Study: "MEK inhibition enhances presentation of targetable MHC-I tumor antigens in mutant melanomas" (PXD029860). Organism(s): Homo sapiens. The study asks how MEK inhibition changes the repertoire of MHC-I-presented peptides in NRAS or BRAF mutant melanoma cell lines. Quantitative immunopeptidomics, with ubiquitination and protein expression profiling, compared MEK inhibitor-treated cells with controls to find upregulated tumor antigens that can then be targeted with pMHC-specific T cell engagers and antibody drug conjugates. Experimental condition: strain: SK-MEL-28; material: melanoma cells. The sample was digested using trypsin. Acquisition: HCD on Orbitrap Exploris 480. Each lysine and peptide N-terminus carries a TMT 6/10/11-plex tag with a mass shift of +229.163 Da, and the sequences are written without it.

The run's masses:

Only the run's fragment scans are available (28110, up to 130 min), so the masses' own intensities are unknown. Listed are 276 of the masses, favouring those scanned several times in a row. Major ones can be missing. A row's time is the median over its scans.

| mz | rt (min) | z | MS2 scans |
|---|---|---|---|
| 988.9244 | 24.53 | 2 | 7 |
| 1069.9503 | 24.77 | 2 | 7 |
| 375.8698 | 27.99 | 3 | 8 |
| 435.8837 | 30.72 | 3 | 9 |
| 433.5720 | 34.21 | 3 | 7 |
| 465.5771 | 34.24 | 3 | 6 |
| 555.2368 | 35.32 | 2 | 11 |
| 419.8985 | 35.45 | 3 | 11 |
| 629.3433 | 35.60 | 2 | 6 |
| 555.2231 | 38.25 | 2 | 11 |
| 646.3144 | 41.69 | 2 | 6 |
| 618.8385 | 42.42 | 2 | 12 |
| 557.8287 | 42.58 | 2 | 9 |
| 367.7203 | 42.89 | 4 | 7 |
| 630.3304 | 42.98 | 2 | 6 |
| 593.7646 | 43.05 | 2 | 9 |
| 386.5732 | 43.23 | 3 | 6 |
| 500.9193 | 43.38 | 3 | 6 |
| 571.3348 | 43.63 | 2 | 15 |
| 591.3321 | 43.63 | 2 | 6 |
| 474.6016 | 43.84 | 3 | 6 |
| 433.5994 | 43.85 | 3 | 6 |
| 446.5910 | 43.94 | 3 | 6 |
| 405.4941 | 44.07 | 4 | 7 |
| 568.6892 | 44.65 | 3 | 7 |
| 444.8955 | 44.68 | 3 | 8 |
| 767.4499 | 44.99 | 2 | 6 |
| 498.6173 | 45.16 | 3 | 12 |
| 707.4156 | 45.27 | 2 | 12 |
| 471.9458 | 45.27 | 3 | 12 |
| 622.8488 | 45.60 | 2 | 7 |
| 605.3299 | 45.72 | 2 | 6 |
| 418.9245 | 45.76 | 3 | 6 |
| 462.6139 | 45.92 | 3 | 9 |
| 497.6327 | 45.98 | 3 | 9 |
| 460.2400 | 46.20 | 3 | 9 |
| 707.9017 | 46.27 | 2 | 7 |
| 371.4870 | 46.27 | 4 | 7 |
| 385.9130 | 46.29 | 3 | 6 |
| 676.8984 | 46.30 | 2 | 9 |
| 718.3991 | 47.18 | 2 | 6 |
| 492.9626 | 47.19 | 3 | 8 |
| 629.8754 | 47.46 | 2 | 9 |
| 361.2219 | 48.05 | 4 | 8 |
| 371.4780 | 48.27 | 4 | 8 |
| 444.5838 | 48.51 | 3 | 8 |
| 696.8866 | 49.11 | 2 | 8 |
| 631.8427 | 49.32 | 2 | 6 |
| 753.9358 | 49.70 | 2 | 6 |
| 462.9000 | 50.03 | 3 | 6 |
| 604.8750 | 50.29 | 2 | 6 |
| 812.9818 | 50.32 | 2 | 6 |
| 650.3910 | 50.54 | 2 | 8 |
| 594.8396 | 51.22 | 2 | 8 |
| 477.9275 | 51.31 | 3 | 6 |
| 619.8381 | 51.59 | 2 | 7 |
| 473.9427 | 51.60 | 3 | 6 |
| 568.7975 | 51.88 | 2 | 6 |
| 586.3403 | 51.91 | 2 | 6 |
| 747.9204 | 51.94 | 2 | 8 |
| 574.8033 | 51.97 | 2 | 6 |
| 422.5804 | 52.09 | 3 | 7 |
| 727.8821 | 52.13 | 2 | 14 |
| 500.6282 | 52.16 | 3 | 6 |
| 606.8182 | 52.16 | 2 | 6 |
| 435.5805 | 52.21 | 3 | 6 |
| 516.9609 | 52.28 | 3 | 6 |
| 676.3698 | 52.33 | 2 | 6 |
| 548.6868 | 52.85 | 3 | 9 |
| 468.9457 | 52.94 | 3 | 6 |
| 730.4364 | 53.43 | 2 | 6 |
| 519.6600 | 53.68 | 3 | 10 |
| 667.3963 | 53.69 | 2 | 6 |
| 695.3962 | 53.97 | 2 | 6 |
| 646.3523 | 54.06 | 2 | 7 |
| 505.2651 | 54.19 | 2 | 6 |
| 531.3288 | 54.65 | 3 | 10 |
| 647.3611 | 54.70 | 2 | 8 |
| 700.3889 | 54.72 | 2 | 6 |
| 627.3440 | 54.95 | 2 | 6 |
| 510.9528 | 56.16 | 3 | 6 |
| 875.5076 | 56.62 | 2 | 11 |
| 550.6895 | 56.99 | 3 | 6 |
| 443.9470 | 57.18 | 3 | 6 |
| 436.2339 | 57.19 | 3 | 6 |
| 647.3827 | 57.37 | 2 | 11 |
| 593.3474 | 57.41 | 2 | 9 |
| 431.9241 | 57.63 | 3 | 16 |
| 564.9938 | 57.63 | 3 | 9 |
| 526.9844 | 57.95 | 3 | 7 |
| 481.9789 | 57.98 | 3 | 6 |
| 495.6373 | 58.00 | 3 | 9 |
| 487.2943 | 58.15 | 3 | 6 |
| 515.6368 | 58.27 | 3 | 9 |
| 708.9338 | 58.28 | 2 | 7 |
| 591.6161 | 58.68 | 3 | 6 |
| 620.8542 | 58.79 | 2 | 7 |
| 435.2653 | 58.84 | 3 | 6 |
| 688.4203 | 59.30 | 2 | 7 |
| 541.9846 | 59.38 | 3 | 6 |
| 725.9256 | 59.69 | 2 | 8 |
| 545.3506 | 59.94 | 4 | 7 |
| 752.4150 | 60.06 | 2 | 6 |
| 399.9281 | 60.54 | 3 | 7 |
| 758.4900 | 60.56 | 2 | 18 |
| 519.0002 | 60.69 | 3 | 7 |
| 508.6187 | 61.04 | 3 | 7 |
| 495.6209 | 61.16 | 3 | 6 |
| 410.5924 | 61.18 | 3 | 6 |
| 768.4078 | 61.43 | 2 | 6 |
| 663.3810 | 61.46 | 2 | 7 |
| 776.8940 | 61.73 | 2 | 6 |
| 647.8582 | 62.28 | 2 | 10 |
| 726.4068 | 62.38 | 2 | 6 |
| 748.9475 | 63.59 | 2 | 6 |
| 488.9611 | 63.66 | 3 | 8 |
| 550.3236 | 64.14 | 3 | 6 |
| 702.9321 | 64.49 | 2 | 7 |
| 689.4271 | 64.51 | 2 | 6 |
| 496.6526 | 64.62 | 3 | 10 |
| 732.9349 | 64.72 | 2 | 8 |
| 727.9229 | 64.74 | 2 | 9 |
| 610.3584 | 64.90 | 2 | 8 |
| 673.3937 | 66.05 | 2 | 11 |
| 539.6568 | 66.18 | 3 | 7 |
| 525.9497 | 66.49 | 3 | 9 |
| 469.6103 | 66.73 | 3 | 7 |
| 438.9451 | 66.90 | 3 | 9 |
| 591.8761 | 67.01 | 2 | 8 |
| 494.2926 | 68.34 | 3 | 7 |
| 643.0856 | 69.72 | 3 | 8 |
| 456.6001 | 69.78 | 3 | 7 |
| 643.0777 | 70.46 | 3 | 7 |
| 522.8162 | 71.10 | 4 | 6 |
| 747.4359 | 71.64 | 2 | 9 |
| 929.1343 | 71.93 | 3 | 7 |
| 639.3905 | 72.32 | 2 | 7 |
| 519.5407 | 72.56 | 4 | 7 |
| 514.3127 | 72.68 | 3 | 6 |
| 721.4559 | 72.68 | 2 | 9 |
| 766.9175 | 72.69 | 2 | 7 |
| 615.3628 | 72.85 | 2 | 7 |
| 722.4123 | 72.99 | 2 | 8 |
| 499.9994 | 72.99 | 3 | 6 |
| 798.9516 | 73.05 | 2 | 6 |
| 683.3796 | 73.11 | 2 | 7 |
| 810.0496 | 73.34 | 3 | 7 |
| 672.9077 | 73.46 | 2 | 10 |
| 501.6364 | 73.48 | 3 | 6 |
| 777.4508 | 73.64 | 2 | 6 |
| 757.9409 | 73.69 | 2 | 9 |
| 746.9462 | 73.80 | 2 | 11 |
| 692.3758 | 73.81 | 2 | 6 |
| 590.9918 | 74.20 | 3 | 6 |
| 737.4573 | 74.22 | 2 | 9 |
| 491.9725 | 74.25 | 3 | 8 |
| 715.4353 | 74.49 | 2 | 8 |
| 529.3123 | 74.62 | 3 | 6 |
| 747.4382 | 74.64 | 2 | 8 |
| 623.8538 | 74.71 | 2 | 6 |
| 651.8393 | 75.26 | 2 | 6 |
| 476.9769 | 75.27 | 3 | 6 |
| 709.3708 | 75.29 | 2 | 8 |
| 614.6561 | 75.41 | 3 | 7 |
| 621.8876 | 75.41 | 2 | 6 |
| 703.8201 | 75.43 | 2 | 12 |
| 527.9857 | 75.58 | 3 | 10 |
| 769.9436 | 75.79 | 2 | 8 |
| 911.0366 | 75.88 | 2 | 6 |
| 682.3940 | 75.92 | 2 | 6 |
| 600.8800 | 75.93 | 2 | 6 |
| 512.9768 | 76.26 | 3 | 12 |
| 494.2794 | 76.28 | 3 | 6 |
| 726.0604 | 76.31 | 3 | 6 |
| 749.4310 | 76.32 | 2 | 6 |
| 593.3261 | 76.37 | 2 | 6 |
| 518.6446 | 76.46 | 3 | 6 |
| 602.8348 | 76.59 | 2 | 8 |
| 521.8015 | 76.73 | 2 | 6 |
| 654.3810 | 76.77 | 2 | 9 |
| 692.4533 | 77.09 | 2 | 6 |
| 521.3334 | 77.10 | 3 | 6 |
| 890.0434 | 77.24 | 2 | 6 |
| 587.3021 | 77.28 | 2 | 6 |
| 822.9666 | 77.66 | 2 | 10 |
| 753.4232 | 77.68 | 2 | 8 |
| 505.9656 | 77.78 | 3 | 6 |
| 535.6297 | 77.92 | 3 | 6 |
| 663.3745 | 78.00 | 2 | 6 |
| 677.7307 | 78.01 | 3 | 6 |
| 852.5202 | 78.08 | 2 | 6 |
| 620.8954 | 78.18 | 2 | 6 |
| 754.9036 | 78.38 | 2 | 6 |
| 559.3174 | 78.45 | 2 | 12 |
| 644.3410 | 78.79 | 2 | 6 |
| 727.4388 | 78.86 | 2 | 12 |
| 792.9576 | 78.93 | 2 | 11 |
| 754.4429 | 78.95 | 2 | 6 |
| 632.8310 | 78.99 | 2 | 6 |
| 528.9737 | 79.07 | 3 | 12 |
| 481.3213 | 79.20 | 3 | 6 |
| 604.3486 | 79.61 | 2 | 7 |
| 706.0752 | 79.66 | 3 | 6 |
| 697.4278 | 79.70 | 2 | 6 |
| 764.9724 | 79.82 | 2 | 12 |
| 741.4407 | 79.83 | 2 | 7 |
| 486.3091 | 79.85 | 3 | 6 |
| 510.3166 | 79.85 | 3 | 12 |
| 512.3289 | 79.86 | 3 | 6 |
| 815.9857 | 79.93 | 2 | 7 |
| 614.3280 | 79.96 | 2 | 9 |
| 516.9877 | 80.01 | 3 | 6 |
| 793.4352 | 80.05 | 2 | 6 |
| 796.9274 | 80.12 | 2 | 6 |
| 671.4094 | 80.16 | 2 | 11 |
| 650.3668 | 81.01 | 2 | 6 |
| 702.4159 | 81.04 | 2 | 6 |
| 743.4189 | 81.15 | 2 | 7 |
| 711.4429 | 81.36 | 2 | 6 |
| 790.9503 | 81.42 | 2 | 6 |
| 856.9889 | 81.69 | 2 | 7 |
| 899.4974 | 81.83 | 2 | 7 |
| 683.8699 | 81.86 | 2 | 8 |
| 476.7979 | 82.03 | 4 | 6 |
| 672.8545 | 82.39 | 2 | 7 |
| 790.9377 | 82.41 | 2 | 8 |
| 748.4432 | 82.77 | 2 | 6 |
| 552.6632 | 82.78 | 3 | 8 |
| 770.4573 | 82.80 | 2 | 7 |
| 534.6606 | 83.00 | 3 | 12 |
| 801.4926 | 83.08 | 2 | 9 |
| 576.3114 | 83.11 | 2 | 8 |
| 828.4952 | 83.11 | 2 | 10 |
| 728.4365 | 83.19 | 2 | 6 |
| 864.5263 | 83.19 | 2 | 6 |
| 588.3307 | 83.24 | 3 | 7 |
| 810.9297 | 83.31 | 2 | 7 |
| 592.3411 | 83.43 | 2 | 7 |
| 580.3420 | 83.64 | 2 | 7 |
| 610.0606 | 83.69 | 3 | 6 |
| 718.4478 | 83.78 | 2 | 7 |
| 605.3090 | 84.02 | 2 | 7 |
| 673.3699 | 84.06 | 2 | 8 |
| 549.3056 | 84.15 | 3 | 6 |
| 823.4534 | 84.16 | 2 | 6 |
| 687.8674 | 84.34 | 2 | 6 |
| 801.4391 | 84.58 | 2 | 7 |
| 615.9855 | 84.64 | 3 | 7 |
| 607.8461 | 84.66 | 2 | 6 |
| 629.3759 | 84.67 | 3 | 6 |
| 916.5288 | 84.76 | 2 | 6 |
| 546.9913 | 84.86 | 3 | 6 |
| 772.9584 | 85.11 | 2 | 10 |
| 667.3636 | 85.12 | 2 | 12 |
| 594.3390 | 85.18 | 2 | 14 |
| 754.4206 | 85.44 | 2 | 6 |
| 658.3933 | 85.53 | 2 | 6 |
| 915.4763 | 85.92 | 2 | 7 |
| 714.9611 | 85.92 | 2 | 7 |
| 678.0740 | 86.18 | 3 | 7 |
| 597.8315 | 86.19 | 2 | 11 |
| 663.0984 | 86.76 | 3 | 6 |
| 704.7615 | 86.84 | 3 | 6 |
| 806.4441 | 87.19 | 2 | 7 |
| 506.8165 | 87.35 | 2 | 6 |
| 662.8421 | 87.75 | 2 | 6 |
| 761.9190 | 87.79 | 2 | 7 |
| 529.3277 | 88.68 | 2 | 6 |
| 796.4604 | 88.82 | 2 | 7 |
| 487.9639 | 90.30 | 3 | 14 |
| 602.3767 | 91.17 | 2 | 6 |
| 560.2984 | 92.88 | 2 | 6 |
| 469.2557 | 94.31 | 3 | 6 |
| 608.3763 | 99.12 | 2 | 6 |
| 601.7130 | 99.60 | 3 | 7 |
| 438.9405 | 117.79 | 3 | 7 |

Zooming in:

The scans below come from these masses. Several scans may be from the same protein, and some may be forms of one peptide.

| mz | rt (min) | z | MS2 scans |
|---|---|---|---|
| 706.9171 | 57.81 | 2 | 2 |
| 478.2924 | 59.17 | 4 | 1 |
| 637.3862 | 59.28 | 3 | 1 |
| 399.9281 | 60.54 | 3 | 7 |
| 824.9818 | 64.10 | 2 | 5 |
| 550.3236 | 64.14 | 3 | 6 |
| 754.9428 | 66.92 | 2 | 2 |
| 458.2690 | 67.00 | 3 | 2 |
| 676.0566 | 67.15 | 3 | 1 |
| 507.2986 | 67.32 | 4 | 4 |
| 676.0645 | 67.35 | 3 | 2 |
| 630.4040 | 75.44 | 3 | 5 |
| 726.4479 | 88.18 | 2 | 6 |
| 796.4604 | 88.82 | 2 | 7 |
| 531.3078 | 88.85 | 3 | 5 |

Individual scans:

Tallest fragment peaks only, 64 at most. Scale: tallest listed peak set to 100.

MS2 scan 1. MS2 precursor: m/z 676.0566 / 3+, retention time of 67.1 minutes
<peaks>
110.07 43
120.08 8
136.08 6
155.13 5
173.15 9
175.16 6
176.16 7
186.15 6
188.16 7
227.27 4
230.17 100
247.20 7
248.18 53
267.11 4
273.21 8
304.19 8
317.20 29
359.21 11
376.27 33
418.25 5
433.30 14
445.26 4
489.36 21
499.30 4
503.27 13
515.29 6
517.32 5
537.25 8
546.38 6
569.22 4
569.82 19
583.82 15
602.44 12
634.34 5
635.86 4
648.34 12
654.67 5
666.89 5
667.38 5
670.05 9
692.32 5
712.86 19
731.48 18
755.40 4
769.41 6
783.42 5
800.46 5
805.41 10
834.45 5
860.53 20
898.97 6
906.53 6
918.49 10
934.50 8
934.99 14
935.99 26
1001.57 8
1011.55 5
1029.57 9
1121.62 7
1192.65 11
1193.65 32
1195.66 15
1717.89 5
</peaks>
Explained peaks:
376.27,y1 +K
489.36,y2 +L
602.44,y3 +L
731.48,y4 +E
860.53,y5 +E
499.30,y6++ +H
800.46,b4
1029.57,b7 +AGT
515.29,b7++
583.82,b8++ +H
648.34,b9++ +E
712.86,b10++ +E
769.41,b11++ +L
569.82,y8-NH3++
1011.55,b7-H2O
1001.57,a7
670.05,prec-H2O+++
110.07,immonium H
230.17,whole tag
Peptide candidates:
1) RVWEAGTHEELLK	0.99
Protein: Mitochondrial potassium channel ATP-binding subunit (ABCB8, Q9NUT2)

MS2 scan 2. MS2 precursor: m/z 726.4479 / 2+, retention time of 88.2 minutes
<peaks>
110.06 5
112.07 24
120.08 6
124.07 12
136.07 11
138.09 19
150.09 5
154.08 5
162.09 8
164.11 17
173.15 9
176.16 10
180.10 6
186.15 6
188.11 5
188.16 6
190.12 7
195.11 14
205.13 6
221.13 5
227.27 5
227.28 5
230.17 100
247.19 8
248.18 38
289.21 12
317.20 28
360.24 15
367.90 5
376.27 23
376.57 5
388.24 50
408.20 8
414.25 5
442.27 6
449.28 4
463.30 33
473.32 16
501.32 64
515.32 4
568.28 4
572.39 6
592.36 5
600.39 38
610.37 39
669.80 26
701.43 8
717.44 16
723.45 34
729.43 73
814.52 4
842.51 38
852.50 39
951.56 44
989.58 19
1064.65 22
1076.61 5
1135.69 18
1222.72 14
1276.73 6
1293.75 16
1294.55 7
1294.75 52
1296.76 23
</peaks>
Explained peaks:
376.27,y1 +K
463.30,y2 +S
610.37,y3 +F
723.45,y4 +I
852.50,y5 +E
951.56,y6 +V
1064.65,y7 +I
1135.69,y8 +A
317.20,b1 +S
388.24,b2 +A
501.32,b3 +I
600.39,b4 +V
729.43,b5 +E
842.51,b6 +I
989.58,b7 +F
1076.61,b8 +S
592.36,y3-H2O
289.21,a1
360.24,a2
473.32,a3
572.39,a4
701.43,a5
814.52,a6
717.44,prec-H2O++
120.08,immonium F
230.17,whole tag
Peptide candidates:
1) SAIVEIFSK	0.99
Protein: LIM domain and actin-binding protein 1 (LIMA1, Q9UHB6)

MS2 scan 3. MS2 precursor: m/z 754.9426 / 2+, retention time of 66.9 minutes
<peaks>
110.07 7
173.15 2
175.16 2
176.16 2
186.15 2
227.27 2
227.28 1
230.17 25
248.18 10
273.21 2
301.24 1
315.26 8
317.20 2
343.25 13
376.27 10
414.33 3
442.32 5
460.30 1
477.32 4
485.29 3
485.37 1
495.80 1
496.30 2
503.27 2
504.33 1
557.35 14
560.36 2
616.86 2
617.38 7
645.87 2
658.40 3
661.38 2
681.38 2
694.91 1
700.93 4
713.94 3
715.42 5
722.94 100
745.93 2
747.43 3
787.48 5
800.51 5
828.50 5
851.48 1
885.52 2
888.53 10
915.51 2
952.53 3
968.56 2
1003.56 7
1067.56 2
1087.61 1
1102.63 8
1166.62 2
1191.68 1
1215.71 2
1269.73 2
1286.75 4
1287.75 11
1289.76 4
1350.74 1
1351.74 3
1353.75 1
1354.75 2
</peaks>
Explained peaks:
376.27,y1 +K
477.32,y2 +T
681.38,y4 +GM(+15.99)
851.48,y6 +GI
952.53,y7 +T
1067.56,y8 +D
1166.62,y9 +V
343.25,b1 +L
442.32,b2 +V
557.35,b3 +D
658.40,b4 +T
715.42,b5 +G
828.50,b6 +I
885.52,b7 +G
460.30,y2-NH3
560.36,y3-CH4SO
617.38,y4-CH4SO
787.48,y6-CH4SO
888.53,y7-CH4SO
1003.56,y8-CH4SO
1102.63,y9-CH4SO
968.56,b8-CH4SO
315.26,a1
414.33,a2
800.51,a6
722.94,prec-CH4SO++
745.93,prec-H2O++
230.17,whole tag
Peptide candidates:
1) LVDTGIGM(+15.99)TK	0.70
2) IVDTGIGM(+15.99)TK	0.25
Protein: Heat shock protein HSP 90-beta (HSP90AB1, P08238) (or a close relative)

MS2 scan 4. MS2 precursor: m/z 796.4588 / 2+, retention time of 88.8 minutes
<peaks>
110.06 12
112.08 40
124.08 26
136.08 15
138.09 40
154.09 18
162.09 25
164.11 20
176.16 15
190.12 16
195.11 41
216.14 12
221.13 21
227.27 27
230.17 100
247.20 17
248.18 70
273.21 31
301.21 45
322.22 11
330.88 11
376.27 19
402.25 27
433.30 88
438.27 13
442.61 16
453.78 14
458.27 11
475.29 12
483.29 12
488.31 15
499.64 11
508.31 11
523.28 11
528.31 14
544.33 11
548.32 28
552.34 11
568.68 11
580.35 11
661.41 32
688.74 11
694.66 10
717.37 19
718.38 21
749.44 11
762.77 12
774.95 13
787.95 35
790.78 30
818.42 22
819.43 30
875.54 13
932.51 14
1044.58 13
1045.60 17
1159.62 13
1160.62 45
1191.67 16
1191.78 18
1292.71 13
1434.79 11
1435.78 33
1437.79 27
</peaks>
Explained peaks:
376.27,y1 +K
433.30,y2 +G
548.32,y3 +D
661.41,y4 +L
875.54,y6 +TI
438.27,y6++
301.21,b1 +A
402.25,b2 +T
717.37,b4 +WE
818.42,b5 +T
1044.58,b7 +IL
1159.62,b8 +D
273.21,a1
230.17,whole tag
Peptide candidates:
1) ATWETILDGK	0.99
Protein: Polycomb protein SUZ12 (SUZ12, Q15022)

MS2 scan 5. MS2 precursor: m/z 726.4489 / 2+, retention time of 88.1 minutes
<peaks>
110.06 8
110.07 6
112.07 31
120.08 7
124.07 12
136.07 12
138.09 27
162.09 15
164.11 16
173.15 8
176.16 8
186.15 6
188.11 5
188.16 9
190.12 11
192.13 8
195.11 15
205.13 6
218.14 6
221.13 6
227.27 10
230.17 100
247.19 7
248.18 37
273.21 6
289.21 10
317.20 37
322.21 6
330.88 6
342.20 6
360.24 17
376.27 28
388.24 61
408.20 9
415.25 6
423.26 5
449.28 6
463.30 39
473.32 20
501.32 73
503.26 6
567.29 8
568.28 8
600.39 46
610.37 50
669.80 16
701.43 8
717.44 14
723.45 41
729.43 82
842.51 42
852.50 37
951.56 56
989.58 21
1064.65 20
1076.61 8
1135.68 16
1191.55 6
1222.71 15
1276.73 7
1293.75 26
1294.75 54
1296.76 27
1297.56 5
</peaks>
The same precursor as scan 2 and at about the same time. Recurring here: that scan's y1, y2, y3, y4, y5, y6, y7 and y8.
Explained peaks:
376.27,y1 +K
463.30,y2 +S
610.37,y3 +F
723.45,y4 +I
852.50,y5 +E
951.56,y6 +V
1064.65,y7 +I
1135.68,y8 +A
317.20,b1 +S
388.24,b2 +A
501.32,b3 +I
600.39,b4 +V
729.43,b5 +E
842.51,b6 +I
989.58,b7 +F
1076.61,b8 +S
289.21,a1
360.24,a2
473.32,a3
701.43,a5
717.44,prec-H2O++
342.20,int. IVE
120.08,immonium F
230.17,whole tag
Peptide candidates:
1) SAIVEIFSK	0.99
Protein: LIM domain and actin-binding protein 1 (LIMA1, Q9UHB6)

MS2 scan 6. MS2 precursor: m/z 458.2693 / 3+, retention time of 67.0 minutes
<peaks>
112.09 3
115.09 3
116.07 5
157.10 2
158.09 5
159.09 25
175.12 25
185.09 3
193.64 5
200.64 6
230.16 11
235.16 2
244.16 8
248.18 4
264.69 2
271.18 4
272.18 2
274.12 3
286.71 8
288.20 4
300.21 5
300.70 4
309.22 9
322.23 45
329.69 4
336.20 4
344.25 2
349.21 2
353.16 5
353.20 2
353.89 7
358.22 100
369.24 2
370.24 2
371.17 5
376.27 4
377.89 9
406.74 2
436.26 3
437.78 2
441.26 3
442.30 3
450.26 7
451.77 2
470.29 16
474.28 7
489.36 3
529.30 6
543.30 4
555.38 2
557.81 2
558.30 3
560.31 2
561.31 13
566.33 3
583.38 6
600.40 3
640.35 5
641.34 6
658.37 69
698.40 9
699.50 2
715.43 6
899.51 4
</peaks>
Explained peaks:
175.12,y1 +R
288.20,y2 +L
474.28,y3 +W
561.31,y4 +S
658.37,y5 +P
329.69,y5++
193.64,b1++ +R
244.16,b2++ +T
600.40,b3 +L
300.70,b3++
715.43,b4 +D
358.22,b4++
406.74,b5++ +P
899.51,b6 +S
450.26,b6++
543.30,b7++ +W
158.09,y1-NH3
271.18,y2-NH3
640.35,y5-H2O
641.34,y5-NH3
470.29,b2-NH3
235.16,b2-H2O++
583.38,b3-NH3
698.40,b4-NH3
349.21,b4-H2O++
441.26,b6-H2O++
157.10,int. PS-CO
185.09,int. PS
274.12,int. SW
353.16,int. PSW-H2O
371.17,int. PSW
112.09,immonium R-NH3
159.09,immonium W
Peptide candidates:
1) RTLDPSWLR	0.99
Protein: Mitochondrial potassium channel ATP-binding subunit (ABCB8, Q9NUT2)

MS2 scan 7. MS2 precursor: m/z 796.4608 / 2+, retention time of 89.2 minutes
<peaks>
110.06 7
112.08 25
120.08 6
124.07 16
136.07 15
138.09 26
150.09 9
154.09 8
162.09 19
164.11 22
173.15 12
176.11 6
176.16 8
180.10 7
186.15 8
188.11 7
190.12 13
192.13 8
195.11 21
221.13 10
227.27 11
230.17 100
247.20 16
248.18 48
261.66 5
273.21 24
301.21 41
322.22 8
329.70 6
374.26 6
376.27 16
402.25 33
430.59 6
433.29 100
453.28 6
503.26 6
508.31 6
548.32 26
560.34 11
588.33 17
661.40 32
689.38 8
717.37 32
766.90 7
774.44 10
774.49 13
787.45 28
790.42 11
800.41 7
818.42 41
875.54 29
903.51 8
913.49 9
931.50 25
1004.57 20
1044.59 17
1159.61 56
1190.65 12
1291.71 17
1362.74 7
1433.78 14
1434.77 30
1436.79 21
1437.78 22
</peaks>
The same precursor as scan 4 and at about the same time. Recurring here: that scan's b5, b7, b8, y1, y2, y3, y4 and y6.
Explained peaks:
376.27,y1 +K
433.29,y2 +G
548.32,y3 +D
661.40,y4 +L
774.49,y5 +I
875.54,y6 +T
1004.57,y7 +E
1190.65,y8 +W
1291.71,y9 +T
301.21,b1 +A
402.25,b2 +T
588.33,b3 +W
717.37,b4 +E
818.42,b5 +T
931.50,b6 +I
1044.59,b7 +L
1159.61,b8 +D
800.41,b5-H2O
913.49,b6-H2O
273.21,a1
374.26,a2
560.34,a3
689.38,a4
903.51,a6
787.45,prec-H2O++
230.17,whole tag
Peptide candidates:
1) ATWETILDGK	0.99
Protein: Polycomb protein SUZ12 (SUZ12, Q15022)

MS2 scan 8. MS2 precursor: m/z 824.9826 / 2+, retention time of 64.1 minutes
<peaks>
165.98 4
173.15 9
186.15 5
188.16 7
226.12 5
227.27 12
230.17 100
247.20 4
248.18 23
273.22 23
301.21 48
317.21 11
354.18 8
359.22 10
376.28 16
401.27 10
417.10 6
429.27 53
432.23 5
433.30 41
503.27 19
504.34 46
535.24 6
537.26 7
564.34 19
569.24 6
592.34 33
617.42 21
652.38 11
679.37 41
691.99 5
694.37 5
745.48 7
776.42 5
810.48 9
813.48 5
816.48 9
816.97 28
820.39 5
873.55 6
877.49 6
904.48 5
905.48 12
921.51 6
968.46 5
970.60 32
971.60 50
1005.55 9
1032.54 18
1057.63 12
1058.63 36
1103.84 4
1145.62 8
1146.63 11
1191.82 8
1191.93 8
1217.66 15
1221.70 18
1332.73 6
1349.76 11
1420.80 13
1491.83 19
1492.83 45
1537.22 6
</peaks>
Explained peaks:
376.28,y1 +K
433.30,y2 +G
504.34,y3 +A
617.42,y4 +L
745.48,y5 +Q
873.55,y6 +Q
970.60,y7 +P
1057.63,y8 +S
301.21,b1 +A
429.27,b2 +Q
592.34,b3 +Y
679.37,b4 +S
776.42,b5 +P
904.48,b6 +Q
1032.54,b7 +Q
1145.62,b8 +L
273.22,a1
401.27,a2
564.34,a3
226.12,int. PQ
354.18,int. PQQ
230.17,whole tag
Peptide candidates:
1) AQYSPQQLAGK	0.99
Protein: Hydroxymethylglutaryl-CoA synthase, cytoplasmic (HMGCS1, Q01581)

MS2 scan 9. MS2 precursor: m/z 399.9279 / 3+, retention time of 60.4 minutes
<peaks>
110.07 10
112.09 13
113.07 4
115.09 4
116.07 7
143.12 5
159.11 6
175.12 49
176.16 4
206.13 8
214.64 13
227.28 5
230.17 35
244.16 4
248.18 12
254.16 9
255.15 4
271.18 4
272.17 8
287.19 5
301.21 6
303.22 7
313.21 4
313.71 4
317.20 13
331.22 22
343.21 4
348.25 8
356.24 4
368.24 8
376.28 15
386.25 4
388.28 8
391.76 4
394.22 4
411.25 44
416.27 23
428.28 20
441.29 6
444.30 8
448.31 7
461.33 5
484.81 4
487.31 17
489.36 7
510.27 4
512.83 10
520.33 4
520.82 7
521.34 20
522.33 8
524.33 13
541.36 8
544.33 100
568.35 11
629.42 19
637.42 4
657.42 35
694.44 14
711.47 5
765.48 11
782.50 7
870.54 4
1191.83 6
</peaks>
Explained peaks:
175.12,y1 +R
331.22,y2 +R
428.28,y3 +P
214.64,y3++
541.36,y4 +L
271.18,y4++
711.47,y6 +GL
356.24,y6++
782.50,y7 +A
391.76,y7++
441.29,y8++ +V
317.20,b1 +S
416.27,b2 +V
487.31,b3 +A
544.33,b4 +G
657.42,b5 +L
313.21,y2-H2O
411.25,y3-NH3
206.13,y3-NH3++
524.33,y4-NH3
637.42,y5-NH3
694.44,y6-NH3
765.48,y7-NH3
388.28,a2
629.42,a5
254.16,int. PR
112.09,immonium R-NH3
230.17,whole tag
Peptide candidates:
1) SVAGLLPRR	0.99
Protein: Transmembrane protein 87B (TMEM87B, Q96K49)

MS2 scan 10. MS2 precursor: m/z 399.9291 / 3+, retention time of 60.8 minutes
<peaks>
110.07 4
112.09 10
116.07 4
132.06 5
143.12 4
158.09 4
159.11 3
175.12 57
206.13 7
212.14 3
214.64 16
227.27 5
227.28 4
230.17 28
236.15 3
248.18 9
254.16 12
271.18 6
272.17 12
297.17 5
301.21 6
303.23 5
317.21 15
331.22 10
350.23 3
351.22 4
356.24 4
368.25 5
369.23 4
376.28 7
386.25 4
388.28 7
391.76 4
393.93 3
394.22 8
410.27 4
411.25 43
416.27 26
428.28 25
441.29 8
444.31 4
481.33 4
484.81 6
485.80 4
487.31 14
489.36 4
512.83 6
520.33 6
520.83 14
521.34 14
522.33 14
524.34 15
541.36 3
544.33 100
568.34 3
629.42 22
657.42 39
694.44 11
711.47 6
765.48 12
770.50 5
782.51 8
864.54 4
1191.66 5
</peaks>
The same precursor as scan 9 and at about the same time. Shared peaks include that scan's y3++, y4, y4++, y6, y6++, y7, y7++ and y8++.
Explained peaks:
175.12,y1 +R
331.22,y2 +R
428.28,y3 +P
214.64,y3++
541.36,y4 +L
271.18,y4++
711.47,y6 +GL
356.24,y6++
782.51,y7 +A
391.76,y7++
441.29,y8++ +V
317.21,b1 +S
416.27,b2 +V
487.31,b3 +A
544.33,b4 +G
657.42,b5 +L
770.50,b6 +L
158.09,y1-NH3
410.27,y3-H2O
411.25,y3-NH3
206.13,y3-NH3++
524.34,y4-NH3
694.44,y6-NH3
765.48,y7-NH3
864.54,y8-NH3
388.28,a2
629.42,a5
393.93,prec-H2O+++
254.16,int. PR
112.09,immonium R-NH3
230.17,whole tag
Peptide candidates:
1) SVAGLLPRR	0.99
Protein: Transmembrane protein 87B (TMEM87B, Q96K49)

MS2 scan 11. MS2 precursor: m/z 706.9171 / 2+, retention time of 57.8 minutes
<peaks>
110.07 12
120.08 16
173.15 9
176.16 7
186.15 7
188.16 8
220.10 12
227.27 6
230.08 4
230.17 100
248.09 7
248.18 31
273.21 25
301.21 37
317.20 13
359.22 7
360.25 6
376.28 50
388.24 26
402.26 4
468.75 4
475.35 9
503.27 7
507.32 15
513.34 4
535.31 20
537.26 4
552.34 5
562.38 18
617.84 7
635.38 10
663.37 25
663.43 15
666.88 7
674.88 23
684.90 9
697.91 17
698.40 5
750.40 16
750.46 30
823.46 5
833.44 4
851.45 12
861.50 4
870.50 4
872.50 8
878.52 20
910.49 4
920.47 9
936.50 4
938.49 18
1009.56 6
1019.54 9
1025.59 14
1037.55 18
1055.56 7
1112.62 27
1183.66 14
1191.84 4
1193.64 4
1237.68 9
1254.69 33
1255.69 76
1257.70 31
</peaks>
Explained peaks:
376.28,y1 +K
475.35,y2 +V
562.38,y3 +S
663.43,y4 +T
750.46,y5 +S
878.52,y6 +Q
1025.59,y7 +F
1112.62,y8 +S
301.21,b1 +A
388.24,b2 +S
535.31,b3 +F
663.37,b4 +Q
750.40,b5 +S
851.45,b6 +T
938.49,b7 +S
1037.55,b8 +V
861.50,y6-NH3
833.44,b6-H2O
920.47,b7-H2O
1019.54,b8-H2O
273.21,a1
360.25,a2
507.32,a3
635.38,a4
823.46,a6
910.49,a7
1009.56,a8
697.91,prec-H2O++
698.40,prec-NH3++
120.08,immonium F
230.17,whole tag
Peptide candidates:
1) ASFQSTSVK	0.99
Protein: LIM domain and actin-binding protein 1 (LIMA1, Q9UHB6)

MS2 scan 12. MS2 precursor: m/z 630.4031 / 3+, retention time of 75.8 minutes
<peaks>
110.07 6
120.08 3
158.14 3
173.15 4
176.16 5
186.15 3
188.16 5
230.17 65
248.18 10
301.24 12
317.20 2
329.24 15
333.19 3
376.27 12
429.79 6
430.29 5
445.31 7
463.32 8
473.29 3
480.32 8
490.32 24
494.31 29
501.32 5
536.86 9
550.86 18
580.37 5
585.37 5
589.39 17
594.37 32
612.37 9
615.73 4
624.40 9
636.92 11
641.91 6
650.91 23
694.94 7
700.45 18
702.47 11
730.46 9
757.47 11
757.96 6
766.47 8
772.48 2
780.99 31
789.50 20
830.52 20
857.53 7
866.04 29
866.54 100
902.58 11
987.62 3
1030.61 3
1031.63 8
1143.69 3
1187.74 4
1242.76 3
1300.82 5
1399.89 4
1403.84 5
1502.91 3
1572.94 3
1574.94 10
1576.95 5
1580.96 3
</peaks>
Explained peaks:
376.27,y1 +K
490.32,y2 +N
589.39,y3 +V
702.47,y4 +L
789.50,y5 +S
902.58,y6 +L
1031.63,y7 +E
694.94,y8++ +K
730.46,y9++ +A
780.99,y10++ +T
329.24,b1 +V
430.29,b2 +T
501.32,b3 +A
429.79,b4++ +K
987.62,b5 +E
494.31,b5++
550.86,b6++ +L
1187.74,b7 +S
594.37,b7++
1300.82,b8 +L
650.91,b8++
1399.89,b9 +V
700.45,b9++
757.47,b10++ +N
473.29,y2-NH3
772.48,y5-NH3
585.37,b7-H2O++
641.91,b8-H2O++
301.24,a1
624.40,prec-H2O+++
230.17,whole tag
Peptide candidates:
1) VTAKELSLVNK	0.99
Protein: LIM domain and actin-binding protein 1 (LIMA1, Q9UHB6)

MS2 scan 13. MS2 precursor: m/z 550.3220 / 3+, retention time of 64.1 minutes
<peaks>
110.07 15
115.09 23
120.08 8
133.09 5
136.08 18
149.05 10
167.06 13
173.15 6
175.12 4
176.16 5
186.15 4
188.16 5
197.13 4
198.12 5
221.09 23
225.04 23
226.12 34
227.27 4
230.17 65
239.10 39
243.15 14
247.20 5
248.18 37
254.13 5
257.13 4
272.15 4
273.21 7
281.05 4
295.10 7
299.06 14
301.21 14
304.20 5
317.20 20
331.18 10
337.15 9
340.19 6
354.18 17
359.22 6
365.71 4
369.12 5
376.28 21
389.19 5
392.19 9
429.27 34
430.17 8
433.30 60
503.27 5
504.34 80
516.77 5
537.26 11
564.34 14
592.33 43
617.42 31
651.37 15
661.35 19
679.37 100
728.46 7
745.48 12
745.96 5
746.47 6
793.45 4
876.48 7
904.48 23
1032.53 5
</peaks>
The same neutral mass as scan 8, in a different charge state and at about the same time. Shared peaks include that scan's b4, b6, b7, y1, y2, y3, y4 and y5.
Explained peaks:
376.28,y1 +K
433.30,y2 +G
504.34,y3 +A
617.42,y4 +L
745.48,y5 +Q
301.21,b1 +A
429.27,b2 +Q
592.33,b3 +Y
679.37,b4 +S
904.48,b6 +PQ
1032.53,b7 +Q
728.46,y5-NH3
661.35,b4-H2O
273.21,a1
564.34,a3
651.37,a4
876.48,a6
198.12,int. PQ-CO
226.12,int. PQ
257.13,int. QQ
354.18,int. PQQ
136.08,immonium Y
230.17,whole tag
Peptide candidates:
1) AQYSPQQLAGK	0.99
Protein: Hydroxymethylglutaryl-CoA synthase, cytoplasmic (HMGCS1, Q01581)

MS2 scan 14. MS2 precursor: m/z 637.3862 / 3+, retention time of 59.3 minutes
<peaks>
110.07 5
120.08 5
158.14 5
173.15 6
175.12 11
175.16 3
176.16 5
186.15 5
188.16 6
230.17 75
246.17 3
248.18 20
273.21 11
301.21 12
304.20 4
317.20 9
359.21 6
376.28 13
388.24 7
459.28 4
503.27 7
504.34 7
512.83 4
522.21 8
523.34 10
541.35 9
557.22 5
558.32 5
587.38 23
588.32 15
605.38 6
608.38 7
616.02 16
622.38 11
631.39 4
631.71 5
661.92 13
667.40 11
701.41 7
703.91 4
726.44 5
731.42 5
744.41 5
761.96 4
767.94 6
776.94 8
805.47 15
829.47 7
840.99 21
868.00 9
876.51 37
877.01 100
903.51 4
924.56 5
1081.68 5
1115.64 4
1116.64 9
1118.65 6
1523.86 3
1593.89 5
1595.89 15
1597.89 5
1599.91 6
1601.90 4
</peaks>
Explained peaks:
376.28,y1 +K
504.34,y2 +Q
667.40,y3 +Y
512.83,y4++ +K
1081.68,y5 +G
541.35,y5++
605.38,y6++ +Q
661.92,y7++ +L
726.44,y8++ +E
761.96,y9++ +A
805.47,y10++ +S
301.21,b1 +A
388.24,b2 +S
459.28,b3 +A
588.32,b4 +E
701.41,b5 +L
829.47,b6 +Q
622.38,b8++ +GK
703.91,b9++ +Y
767.94,b10++ +Q
273.21,a1
631.39,prec-H2O+++
631.71,prec-NH3+++
230.17,whole tag
Peptide candidates:
1) ASAELQGKYQK	0.99
Protein: Protein phosphatase 1 regulatory subunit 21 (PPP1R21, Q6ZMI0)

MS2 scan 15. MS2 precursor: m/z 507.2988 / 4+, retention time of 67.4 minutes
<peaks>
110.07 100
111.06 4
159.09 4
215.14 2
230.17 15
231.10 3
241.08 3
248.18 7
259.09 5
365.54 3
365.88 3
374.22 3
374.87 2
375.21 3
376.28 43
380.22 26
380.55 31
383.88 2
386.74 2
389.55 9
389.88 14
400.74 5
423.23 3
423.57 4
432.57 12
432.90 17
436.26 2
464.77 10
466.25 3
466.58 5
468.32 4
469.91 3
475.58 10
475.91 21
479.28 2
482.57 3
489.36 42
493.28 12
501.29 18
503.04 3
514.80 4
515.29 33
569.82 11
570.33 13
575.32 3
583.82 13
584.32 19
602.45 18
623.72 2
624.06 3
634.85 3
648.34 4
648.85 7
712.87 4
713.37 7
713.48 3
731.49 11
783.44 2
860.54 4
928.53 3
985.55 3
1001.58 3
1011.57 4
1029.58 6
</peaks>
The same neutral mass as scan 1, at another charge and at about the same time. Shared peaks include that scan's b8++, b9++, b10++, y1, y2, y3, y4 and y5.
Explained peaks:
376.28,y1 +K
489.36,y2 +L
602.45,y3 +L
731.49,y4 +E
860.54,y5 +E
400.74,b4++
436.26,b5++ +A
928.53,b6 +G
464.77,b6++
1029.58,b7 +T
515.29,b7++
583.82,b8++ +H
389.55,b8+++
648.34,b9++ +E
432.57,b9+++
712.87,b10++ +E
475.58,b10+++
713.48,y4-H2O
569.82,y8-NH3++
468.32,b2-NH3
783.44,b4-NH3
1011.57,b7-H2O
1001.58,a7
503.04,prec-NH3++++
231.10,int. EE-CO
241.08,int. EE-H2O
259.09,int. EE
110.07,immonium H
159.09,immonium W
230.17,whole tag
432.90,b9+++ isotope
570.33,y8-NH3++ isotope
584.32,b8++ isotope
Peptide candidates:
1) RVWEAGTHEELLK	0.99
Protein: Mitochondrial potassium channel ATP-binding subunit (ABCB8, Q9NUT2)

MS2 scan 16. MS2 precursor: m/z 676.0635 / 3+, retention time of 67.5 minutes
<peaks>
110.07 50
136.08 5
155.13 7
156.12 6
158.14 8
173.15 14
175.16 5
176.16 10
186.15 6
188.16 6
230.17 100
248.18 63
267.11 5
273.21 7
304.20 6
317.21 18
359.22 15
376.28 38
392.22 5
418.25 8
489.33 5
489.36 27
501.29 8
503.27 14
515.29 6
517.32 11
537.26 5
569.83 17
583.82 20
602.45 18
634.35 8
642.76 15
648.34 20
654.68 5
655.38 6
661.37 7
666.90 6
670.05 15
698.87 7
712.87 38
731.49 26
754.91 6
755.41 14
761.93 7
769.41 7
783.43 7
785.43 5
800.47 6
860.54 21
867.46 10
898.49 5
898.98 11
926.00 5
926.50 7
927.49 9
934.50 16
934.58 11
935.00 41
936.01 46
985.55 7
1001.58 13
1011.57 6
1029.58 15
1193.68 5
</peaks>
The same neutral mass as scan 15, in a different charge state and at about the same time. Recurring here: that scan's b8++, b9++, b10++, y1, y2, y3, y4 and y5.
Explained peaks:
376.28,y1 +K
489.36,y2 +L
602.45,y3 +L
731.49,y4 +E
860.54,y5 +E
800.47,b4
1029.58,b7 +AGT
515.29,b7++
583.82,b8++ +H
648.34,b9++ +E
712.87,b10++ +E
769.41,b11++ +L
569.83,y8-NH3++
1011.57,b7-H2O
1001.58,a7
110.07,immonium H
230.17,whole tag
Peptide candidates:
1) RVWEAGTHEELLK	0.99
Protein: Mitochondrial potassium channel ATP-binding subunit (ABCB8, Q9NUT2)

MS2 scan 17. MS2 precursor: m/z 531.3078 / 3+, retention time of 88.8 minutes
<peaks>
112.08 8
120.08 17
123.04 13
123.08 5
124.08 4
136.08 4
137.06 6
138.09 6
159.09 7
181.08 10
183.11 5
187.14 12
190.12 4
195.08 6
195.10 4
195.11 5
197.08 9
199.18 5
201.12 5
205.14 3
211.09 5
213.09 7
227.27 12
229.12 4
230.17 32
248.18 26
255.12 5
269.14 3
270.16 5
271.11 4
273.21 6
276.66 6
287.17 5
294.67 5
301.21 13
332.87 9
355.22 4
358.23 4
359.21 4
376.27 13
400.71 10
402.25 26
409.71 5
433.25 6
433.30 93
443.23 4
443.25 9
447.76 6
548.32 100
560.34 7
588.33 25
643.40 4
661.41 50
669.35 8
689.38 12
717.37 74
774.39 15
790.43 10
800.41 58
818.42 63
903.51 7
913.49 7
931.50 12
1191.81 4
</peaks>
The same neutral mass as scan 4, in a different charge state and at about the same time. Shared peaks include that scan's b1, b2, b4, b5, y1, y2, y3 and y4.
Explained peaks:
376.27,y1 +K
433.30,y2 +G
548.32,y3 +D
661.41,y4 +L
301.21,b1 +A
402.25,b2 +T
588.33,b3 +W
717.37,b4 +E
818.42,b5 +T
931.50,b6 +I
643.40,y4-H2O
800.41,b5-H2O
913.49,b6-H2O
273.21,a1
560.34,a3
689.38,a4
790.43,a5
903.51,a6
201.12,int. LD-CO
229.12,int. LD
159.09,immonium W
230.17,whole tag
Peptide candidates:
1) ATWETILDGK	0.99
Protein: Polycomb protein SUZ12 (SUZ12, Q15022)

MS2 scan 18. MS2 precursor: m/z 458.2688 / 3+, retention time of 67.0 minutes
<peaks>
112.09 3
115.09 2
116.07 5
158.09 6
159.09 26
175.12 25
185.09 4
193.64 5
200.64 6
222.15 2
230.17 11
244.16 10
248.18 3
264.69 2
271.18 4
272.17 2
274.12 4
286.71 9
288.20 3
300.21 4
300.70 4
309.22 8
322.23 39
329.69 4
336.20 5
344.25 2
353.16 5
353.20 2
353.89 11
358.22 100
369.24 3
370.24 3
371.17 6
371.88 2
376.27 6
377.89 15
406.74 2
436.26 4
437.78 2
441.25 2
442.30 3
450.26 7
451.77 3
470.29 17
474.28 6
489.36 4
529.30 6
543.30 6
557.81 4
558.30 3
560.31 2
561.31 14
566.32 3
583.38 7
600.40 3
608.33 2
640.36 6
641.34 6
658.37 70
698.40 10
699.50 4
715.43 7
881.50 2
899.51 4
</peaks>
The same precursor as scan 6 and at about the same time. Shared peaks include scan 6's b6++, b7++, y1, y2, y3, y4, y5 and y5++.
Explained peaks:
175.12,y1 +R
288.20,y2 +L
474.28,y3 +W
561.31,y4 +S
658.37,y5 +P
329.69,y5++
193.64,b1++ +R
244.16,b2++ +T
600.40,b3 +L
300.70,b3++
715.43,b4 +D
358.22,b4++
406.74,b5++ +P
899.51,b6 +S
450.26,b6++
543.30,b7++ +W
158.09,y1-NH3
271.18,y2-NH3
640.36,y5-H2O
641.34,y5-NH3
470.29,b2-NH3
583.38,b3-NH3
698.40,b4-NH3
881.50,b6-H2O
441.25,b6-H2O++
185.09,int. PS
274.12,int. SW
353.16,int. PSW-H2O
371.17,int. PSW
112.09,immonium R-NH3
159.09,immonium W
Peptide candidates:
1) RTLDPSWLR	0.99
Protein: Mitochondrial potassium channel ATP-binding subunit (ABCB8, Q9NUT2)

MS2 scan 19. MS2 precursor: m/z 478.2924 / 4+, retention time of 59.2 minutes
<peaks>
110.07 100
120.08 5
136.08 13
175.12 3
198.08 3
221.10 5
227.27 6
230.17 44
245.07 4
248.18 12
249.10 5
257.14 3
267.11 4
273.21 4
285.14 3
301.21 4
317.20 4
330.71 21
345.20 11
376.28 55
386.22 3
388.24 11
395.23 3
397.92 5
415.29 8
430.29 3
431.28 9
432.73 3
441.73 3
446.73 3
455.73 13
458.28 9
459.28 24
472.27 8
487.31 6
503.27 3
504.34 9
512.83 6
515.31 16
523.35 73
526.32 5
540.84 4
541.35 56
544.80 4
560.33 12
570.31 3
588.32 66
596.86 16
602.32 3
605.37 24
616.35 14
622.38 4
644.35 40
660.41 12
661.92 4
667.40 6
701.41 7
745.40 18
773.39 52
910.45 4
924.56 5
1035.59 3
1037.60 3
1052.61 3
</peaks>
The same neutral mass as scan 14, in a different charge state and at about the same time. The peaks in common include that scan's b8++, y1, y2, y3, y4++, y5++, y6++ and y7++.
Explained peaks:
376.28,y1 +K
504.34,y2 +Q
667.40,y3 +Y
512.83,y4++ +K
541.35,y5++ +G
605.37,y6++ +Q
661.92,y7++ +L
301.21,b1 +A
388.24,b2 +S
459.28,b3 +A
588.32,b4 +E
701.41,b5 +L
622.38,b8++ +QGK
487.31,y2-NH3
596.86,y6-NH3++
570.31,b4-H2O
273.21,a1
431.28,a3
560.33,a4
136.08,immonium Y
230.17,whole tag
Peptide candidates:
1) ASAELQGKYQK	0.99
Protein: Protein phosphatase 1 regulatory subunit 21 (PPP1R21, Q6ZMI0)

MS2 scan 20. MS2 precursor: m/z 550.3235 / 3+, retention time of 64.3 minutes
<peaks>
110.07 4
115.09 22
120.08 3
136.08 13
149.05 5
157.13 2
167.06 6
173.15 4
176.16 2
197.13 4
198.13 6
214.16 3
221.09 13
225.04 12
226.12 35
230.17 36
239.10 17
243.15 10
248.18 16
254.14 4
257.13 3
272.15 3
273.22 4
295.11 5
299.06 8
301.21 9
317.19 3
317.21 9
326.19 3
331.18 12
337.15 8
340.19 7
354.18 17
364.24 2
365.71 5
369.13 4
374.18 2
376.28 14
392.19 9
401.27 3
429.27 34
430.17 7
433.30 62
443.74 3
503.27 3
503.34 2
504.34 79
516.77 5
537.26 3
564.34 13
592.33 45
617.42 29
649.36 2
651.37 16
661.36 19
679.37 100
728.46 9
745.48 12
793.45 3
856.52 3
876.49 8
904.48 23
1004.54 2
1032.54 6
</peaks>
Same neutral mass as scan 8, at another charge and at about the same time. Shared peaks include scan 8's b4, b6, b7, y1, y2, y3, y4 and y5.
Explained peaks:
376.28,y1 +K
433.30,y2 +G
504.34,y3 +A
617.42,y4 +L
745.48,y5 +Q
301.21,b1 +A
429.27,b2 +Q
592.33,b3 +Y
679.37,b4 +S
904.48,b6 +PQ
1032.54,b7 +Q
728.46,y5-NH3
856.52,y6-NH3
661.36,b4-H2O
273.22,a1
401.27,a2
564.34,a3
651.37,a4
876.49,a6
1004.54,a7
198.13,int. PQ-CO
226.12,int. PQ
257.13,int. QQ
354.18,int. PQQ
136.08,immonium Y
230.17,whole tag
Peptide candidates:
1) AQYSPQQLAGK	0.99
Protein: Hydroxymethylglutaryl-CoA synthase, cytoplasmic (HMGCS1, Q01581)

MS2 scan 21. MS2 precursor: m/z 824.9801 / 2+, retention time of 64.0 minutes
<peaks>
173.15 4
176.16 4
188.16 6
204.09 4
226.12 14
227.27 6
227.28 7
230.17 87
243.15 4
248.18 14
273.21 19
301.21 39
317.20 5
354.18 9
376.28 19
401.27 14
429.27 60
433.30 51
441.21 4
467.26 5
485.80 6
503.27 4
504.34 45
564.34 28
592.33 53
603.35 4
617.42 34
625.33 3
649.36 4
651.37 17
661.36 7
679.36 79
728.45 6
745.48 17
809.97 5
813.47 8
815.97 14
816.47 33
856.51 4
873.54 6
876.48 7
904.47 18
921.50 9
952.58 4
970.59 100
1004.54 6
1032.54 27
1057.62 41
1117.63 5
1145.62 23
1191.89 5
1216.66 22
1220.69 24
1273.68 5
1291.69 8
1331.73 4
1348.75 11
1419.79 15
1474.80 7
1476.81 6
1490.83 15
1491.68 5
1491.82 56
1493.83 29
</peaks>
The same neutral mass as scan 13, at another charge and at about the same time. The peaks in common include scan 13's b4, b6, b7, y1, y2, y3, y4 and y5.
Explained peaks:
376.28,y1 +K
433.30,y2 +G
504.34,y3 +A
617.42,y4 +L
745.48,y5 +Q
873.54,y6 +Q
970.59,y7 +P
485.80,y7++
1057.62,y8 +S
1220.69,y9 +Y
1348.75,y10 +Q
301.21,b1 +A
429.27,b2 +Q
592.33,b3 +Y
679.36,b4 +S
904.47,b6 +PQ
1032.54,b7 +Q
1145.62,b8 +L
1216.66,b9 +A
1273.68,b10 +G
728.45,y5-NH3
856.51,y6-NH3
1331.73,y10-NH3
661.36,b4-H2O
273.21,a1
401.27,a2
564.34,a3
651.37,a4
876.48,a6
1004.54,a7
1117.63,a8
815.97,prec-H2O++
816.47,prec-NH3++
226.12,int. PQ
354.18,int. PQQ
441.21,int. SPQQ
467.26,int. PQQL
230.17,whole tag
Peptide candidates:
1) AQYSPQQLAGK	0.99
Protein: Hydroxymethylglutaryl-CoA synthase, cytoplasmic (HMGCS1, Q01581)

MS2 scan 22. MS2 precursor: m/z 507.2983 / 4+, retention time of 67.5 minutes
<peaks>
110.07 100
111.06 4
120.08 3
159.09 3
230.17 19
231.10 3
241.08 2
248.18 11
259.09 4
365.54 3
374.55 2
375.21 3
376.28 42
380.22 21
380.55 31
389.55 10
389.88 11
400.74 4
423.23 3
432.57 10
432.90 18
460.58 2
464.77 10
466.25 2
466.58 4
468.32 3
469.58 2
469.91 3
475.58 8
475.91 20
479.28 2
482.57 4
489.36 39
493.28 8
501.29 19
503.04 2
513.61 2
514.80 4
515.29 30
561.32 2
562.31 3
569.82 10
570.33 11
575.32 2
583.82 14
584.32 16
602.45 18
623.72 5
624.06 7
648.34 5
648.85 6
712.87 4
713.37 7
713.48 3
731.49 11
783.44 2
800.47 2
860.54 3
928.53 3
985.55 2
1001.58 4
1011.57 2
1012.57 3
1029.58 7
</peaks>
Same precursor as scan 15 and at about the same time. The peaks in common include that scan's b9+++, b10++, b10+++, y1, y2, y3, y4 and y5.
Explained peaks:
376.28,y1 +K
489.36,y2 +L
602.45,y3 +L
731.49,y4 +E
860.54,y5 +E
800.47,b4
400.74,b4++
928.53,b6 +AG
464.77,b6++
1029.58,b7 +T
515.29,b7++
583.82,b8++ +H
389.55,b8+++
648.34,b9++ +E
432.57,b9+++
712.87,b10++ +E
475.58,b10+++
713.48,y4-H2O
569.82,y8-NH3++
468.32,b2-NH3
783.44,b4-NH3
1011.57,b7-H2O
1001.58,a7
503.04,prec-NH3++++
231.10,int. EE-CO
241.08,int. EE-H2O
259.09,int. EE
110.07,immonium H
159.09,immonium W
230.17,whole tag
389.88,b8+++ isotope
570.33,y8-NH3++ isotope
584.32,b8++ isotope
648.85,b9++ isotope
Peptide candidates:
1) RVWEAGTHEELLK	0.99
Protein: Mitochondrial potassium channel ATP-binding subunit (ABCB8, Q9NUT2)

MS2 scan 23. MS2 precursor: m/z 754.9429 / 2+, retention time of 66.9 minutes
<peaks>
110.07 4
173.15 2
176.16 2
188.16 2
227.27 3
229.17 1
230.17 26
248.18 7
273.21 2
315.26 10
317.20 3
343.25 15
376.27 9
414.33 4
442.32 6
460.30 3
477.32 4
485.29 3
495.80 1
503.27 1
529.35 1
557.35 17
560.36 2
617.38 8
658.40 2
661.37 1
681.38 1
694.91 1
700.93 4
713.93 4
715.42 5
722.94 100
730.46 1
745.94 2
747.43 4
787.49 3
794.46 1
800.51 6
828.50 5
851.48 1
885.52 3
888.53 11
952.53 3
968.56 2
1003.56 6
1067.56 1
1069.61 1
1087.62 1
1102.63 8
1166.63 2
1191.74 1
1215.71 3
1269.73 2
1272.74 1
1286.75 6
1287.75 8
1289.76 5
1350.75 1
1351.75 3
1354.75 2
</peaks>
Explained peaks:
376.27,y1 +K
477.32,y2 +T
681.38,y4 +GM(+15.99)
794.46,y5 +I
851.48,y6 +G
952.53,y7 +T
1067.56,y8 +D
1166.63,y9 +V
343.25,b1 +L
442.32,b2 +V
557.35,b3 +D
658.40,b4 +T
715.42,b5 +G
828.50,b6 +I
885.52,b7 +G
460.30,y2-NH3
560.36,y3-CH4SO
617.38,y4-CH4SO
730.46,y5-CH4SO
787.49,y6-CH4SO
888.53,y7-CH4SO
1003.56,y8-CH4SO
1102.63,y9-CH4SO
968.56,b8-CH4SO
1069.61,b9-CH4SO
315.26,a1
414.33,a2
529.35,a3
800.51,a6
722.94,prec-CH4SO++
745.94,prec-H2O++
230.17,whole tag
Peptide candidates:
1) LVDTGIGM(+15.99)TK	0.70
2) IVDTGIGM(+15.99)TK	0.25
Protein: Heat shock protein HSP 90-beta (HSP90AB1, P08238) (or a close relative)

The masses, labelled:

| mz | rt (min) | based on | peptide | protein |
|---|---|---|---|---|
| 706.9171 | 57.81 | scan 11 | ASFQSTSVK | LIMA1 |
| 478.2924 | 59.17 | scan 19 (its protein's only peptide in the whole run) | ASAELQGKYQK | PPP1R21 (rests on one peptide) |
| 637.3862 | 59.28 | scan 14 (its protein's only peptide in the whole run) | ASAELQGKYQK | PPP1R21 (rests on one peptide) |
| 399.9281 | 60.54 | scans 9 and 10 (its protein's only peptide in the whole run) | SVAGLLPRR | TMEM87B (rests on one peptide) |
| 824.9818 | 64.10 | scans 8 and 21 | AQYSPQQLAGK | HMGCS1 |
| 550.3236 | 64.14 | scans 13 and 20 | AQYSPQQLAGK | HMGCS1 |
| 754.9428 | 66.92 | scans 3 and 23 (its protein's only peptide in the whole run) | LVDTGIGM(+15.99)TK (I or L uncertain) | HSP90AB1 (or a close relative) (rests on one peptide) |
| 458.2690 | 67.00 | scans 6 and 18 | RTLDPSWLR | ABCB8 |
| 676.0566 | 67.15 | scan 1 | RVWEAGTHEELLK | ABCB8 |
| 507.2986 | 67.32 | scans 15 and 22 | RVWEAGTHEELLK | ABCB8 |
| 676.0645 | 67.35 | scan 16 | RVWEAGTHEELLK | ABCB8 |
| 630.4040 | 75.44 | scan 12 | VTAKELSLVNK | LIMA1 |
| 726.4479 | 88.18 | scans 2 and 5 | SAIVEIFSK | LIMA1 |
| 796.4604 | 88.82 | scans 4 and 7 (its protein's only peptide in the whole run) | ATWETILDGK | SUZ12 (rests on one peptide) |
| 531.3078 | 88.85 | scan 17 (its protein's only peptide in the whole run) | ATWETILDGK | SUZ12 (rests on one peptide) |

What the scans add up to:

- Scans 1, 6, 15, 16, 18 and 22: 2 peptides of Mitochondrial potassium channel ATP-binding subunit (ABCB8, Q9NUT2). These scans cover residues 539-547 and 686-698 of its 735 residues.
- Scans 2, 5, 11 and 12: 3 peptides of LIM domain and actin-binding protein 1 (LIMA1, Q9UHB6). These scans cover residues 18-28, 32-40 and 595-603 of its 759 residues.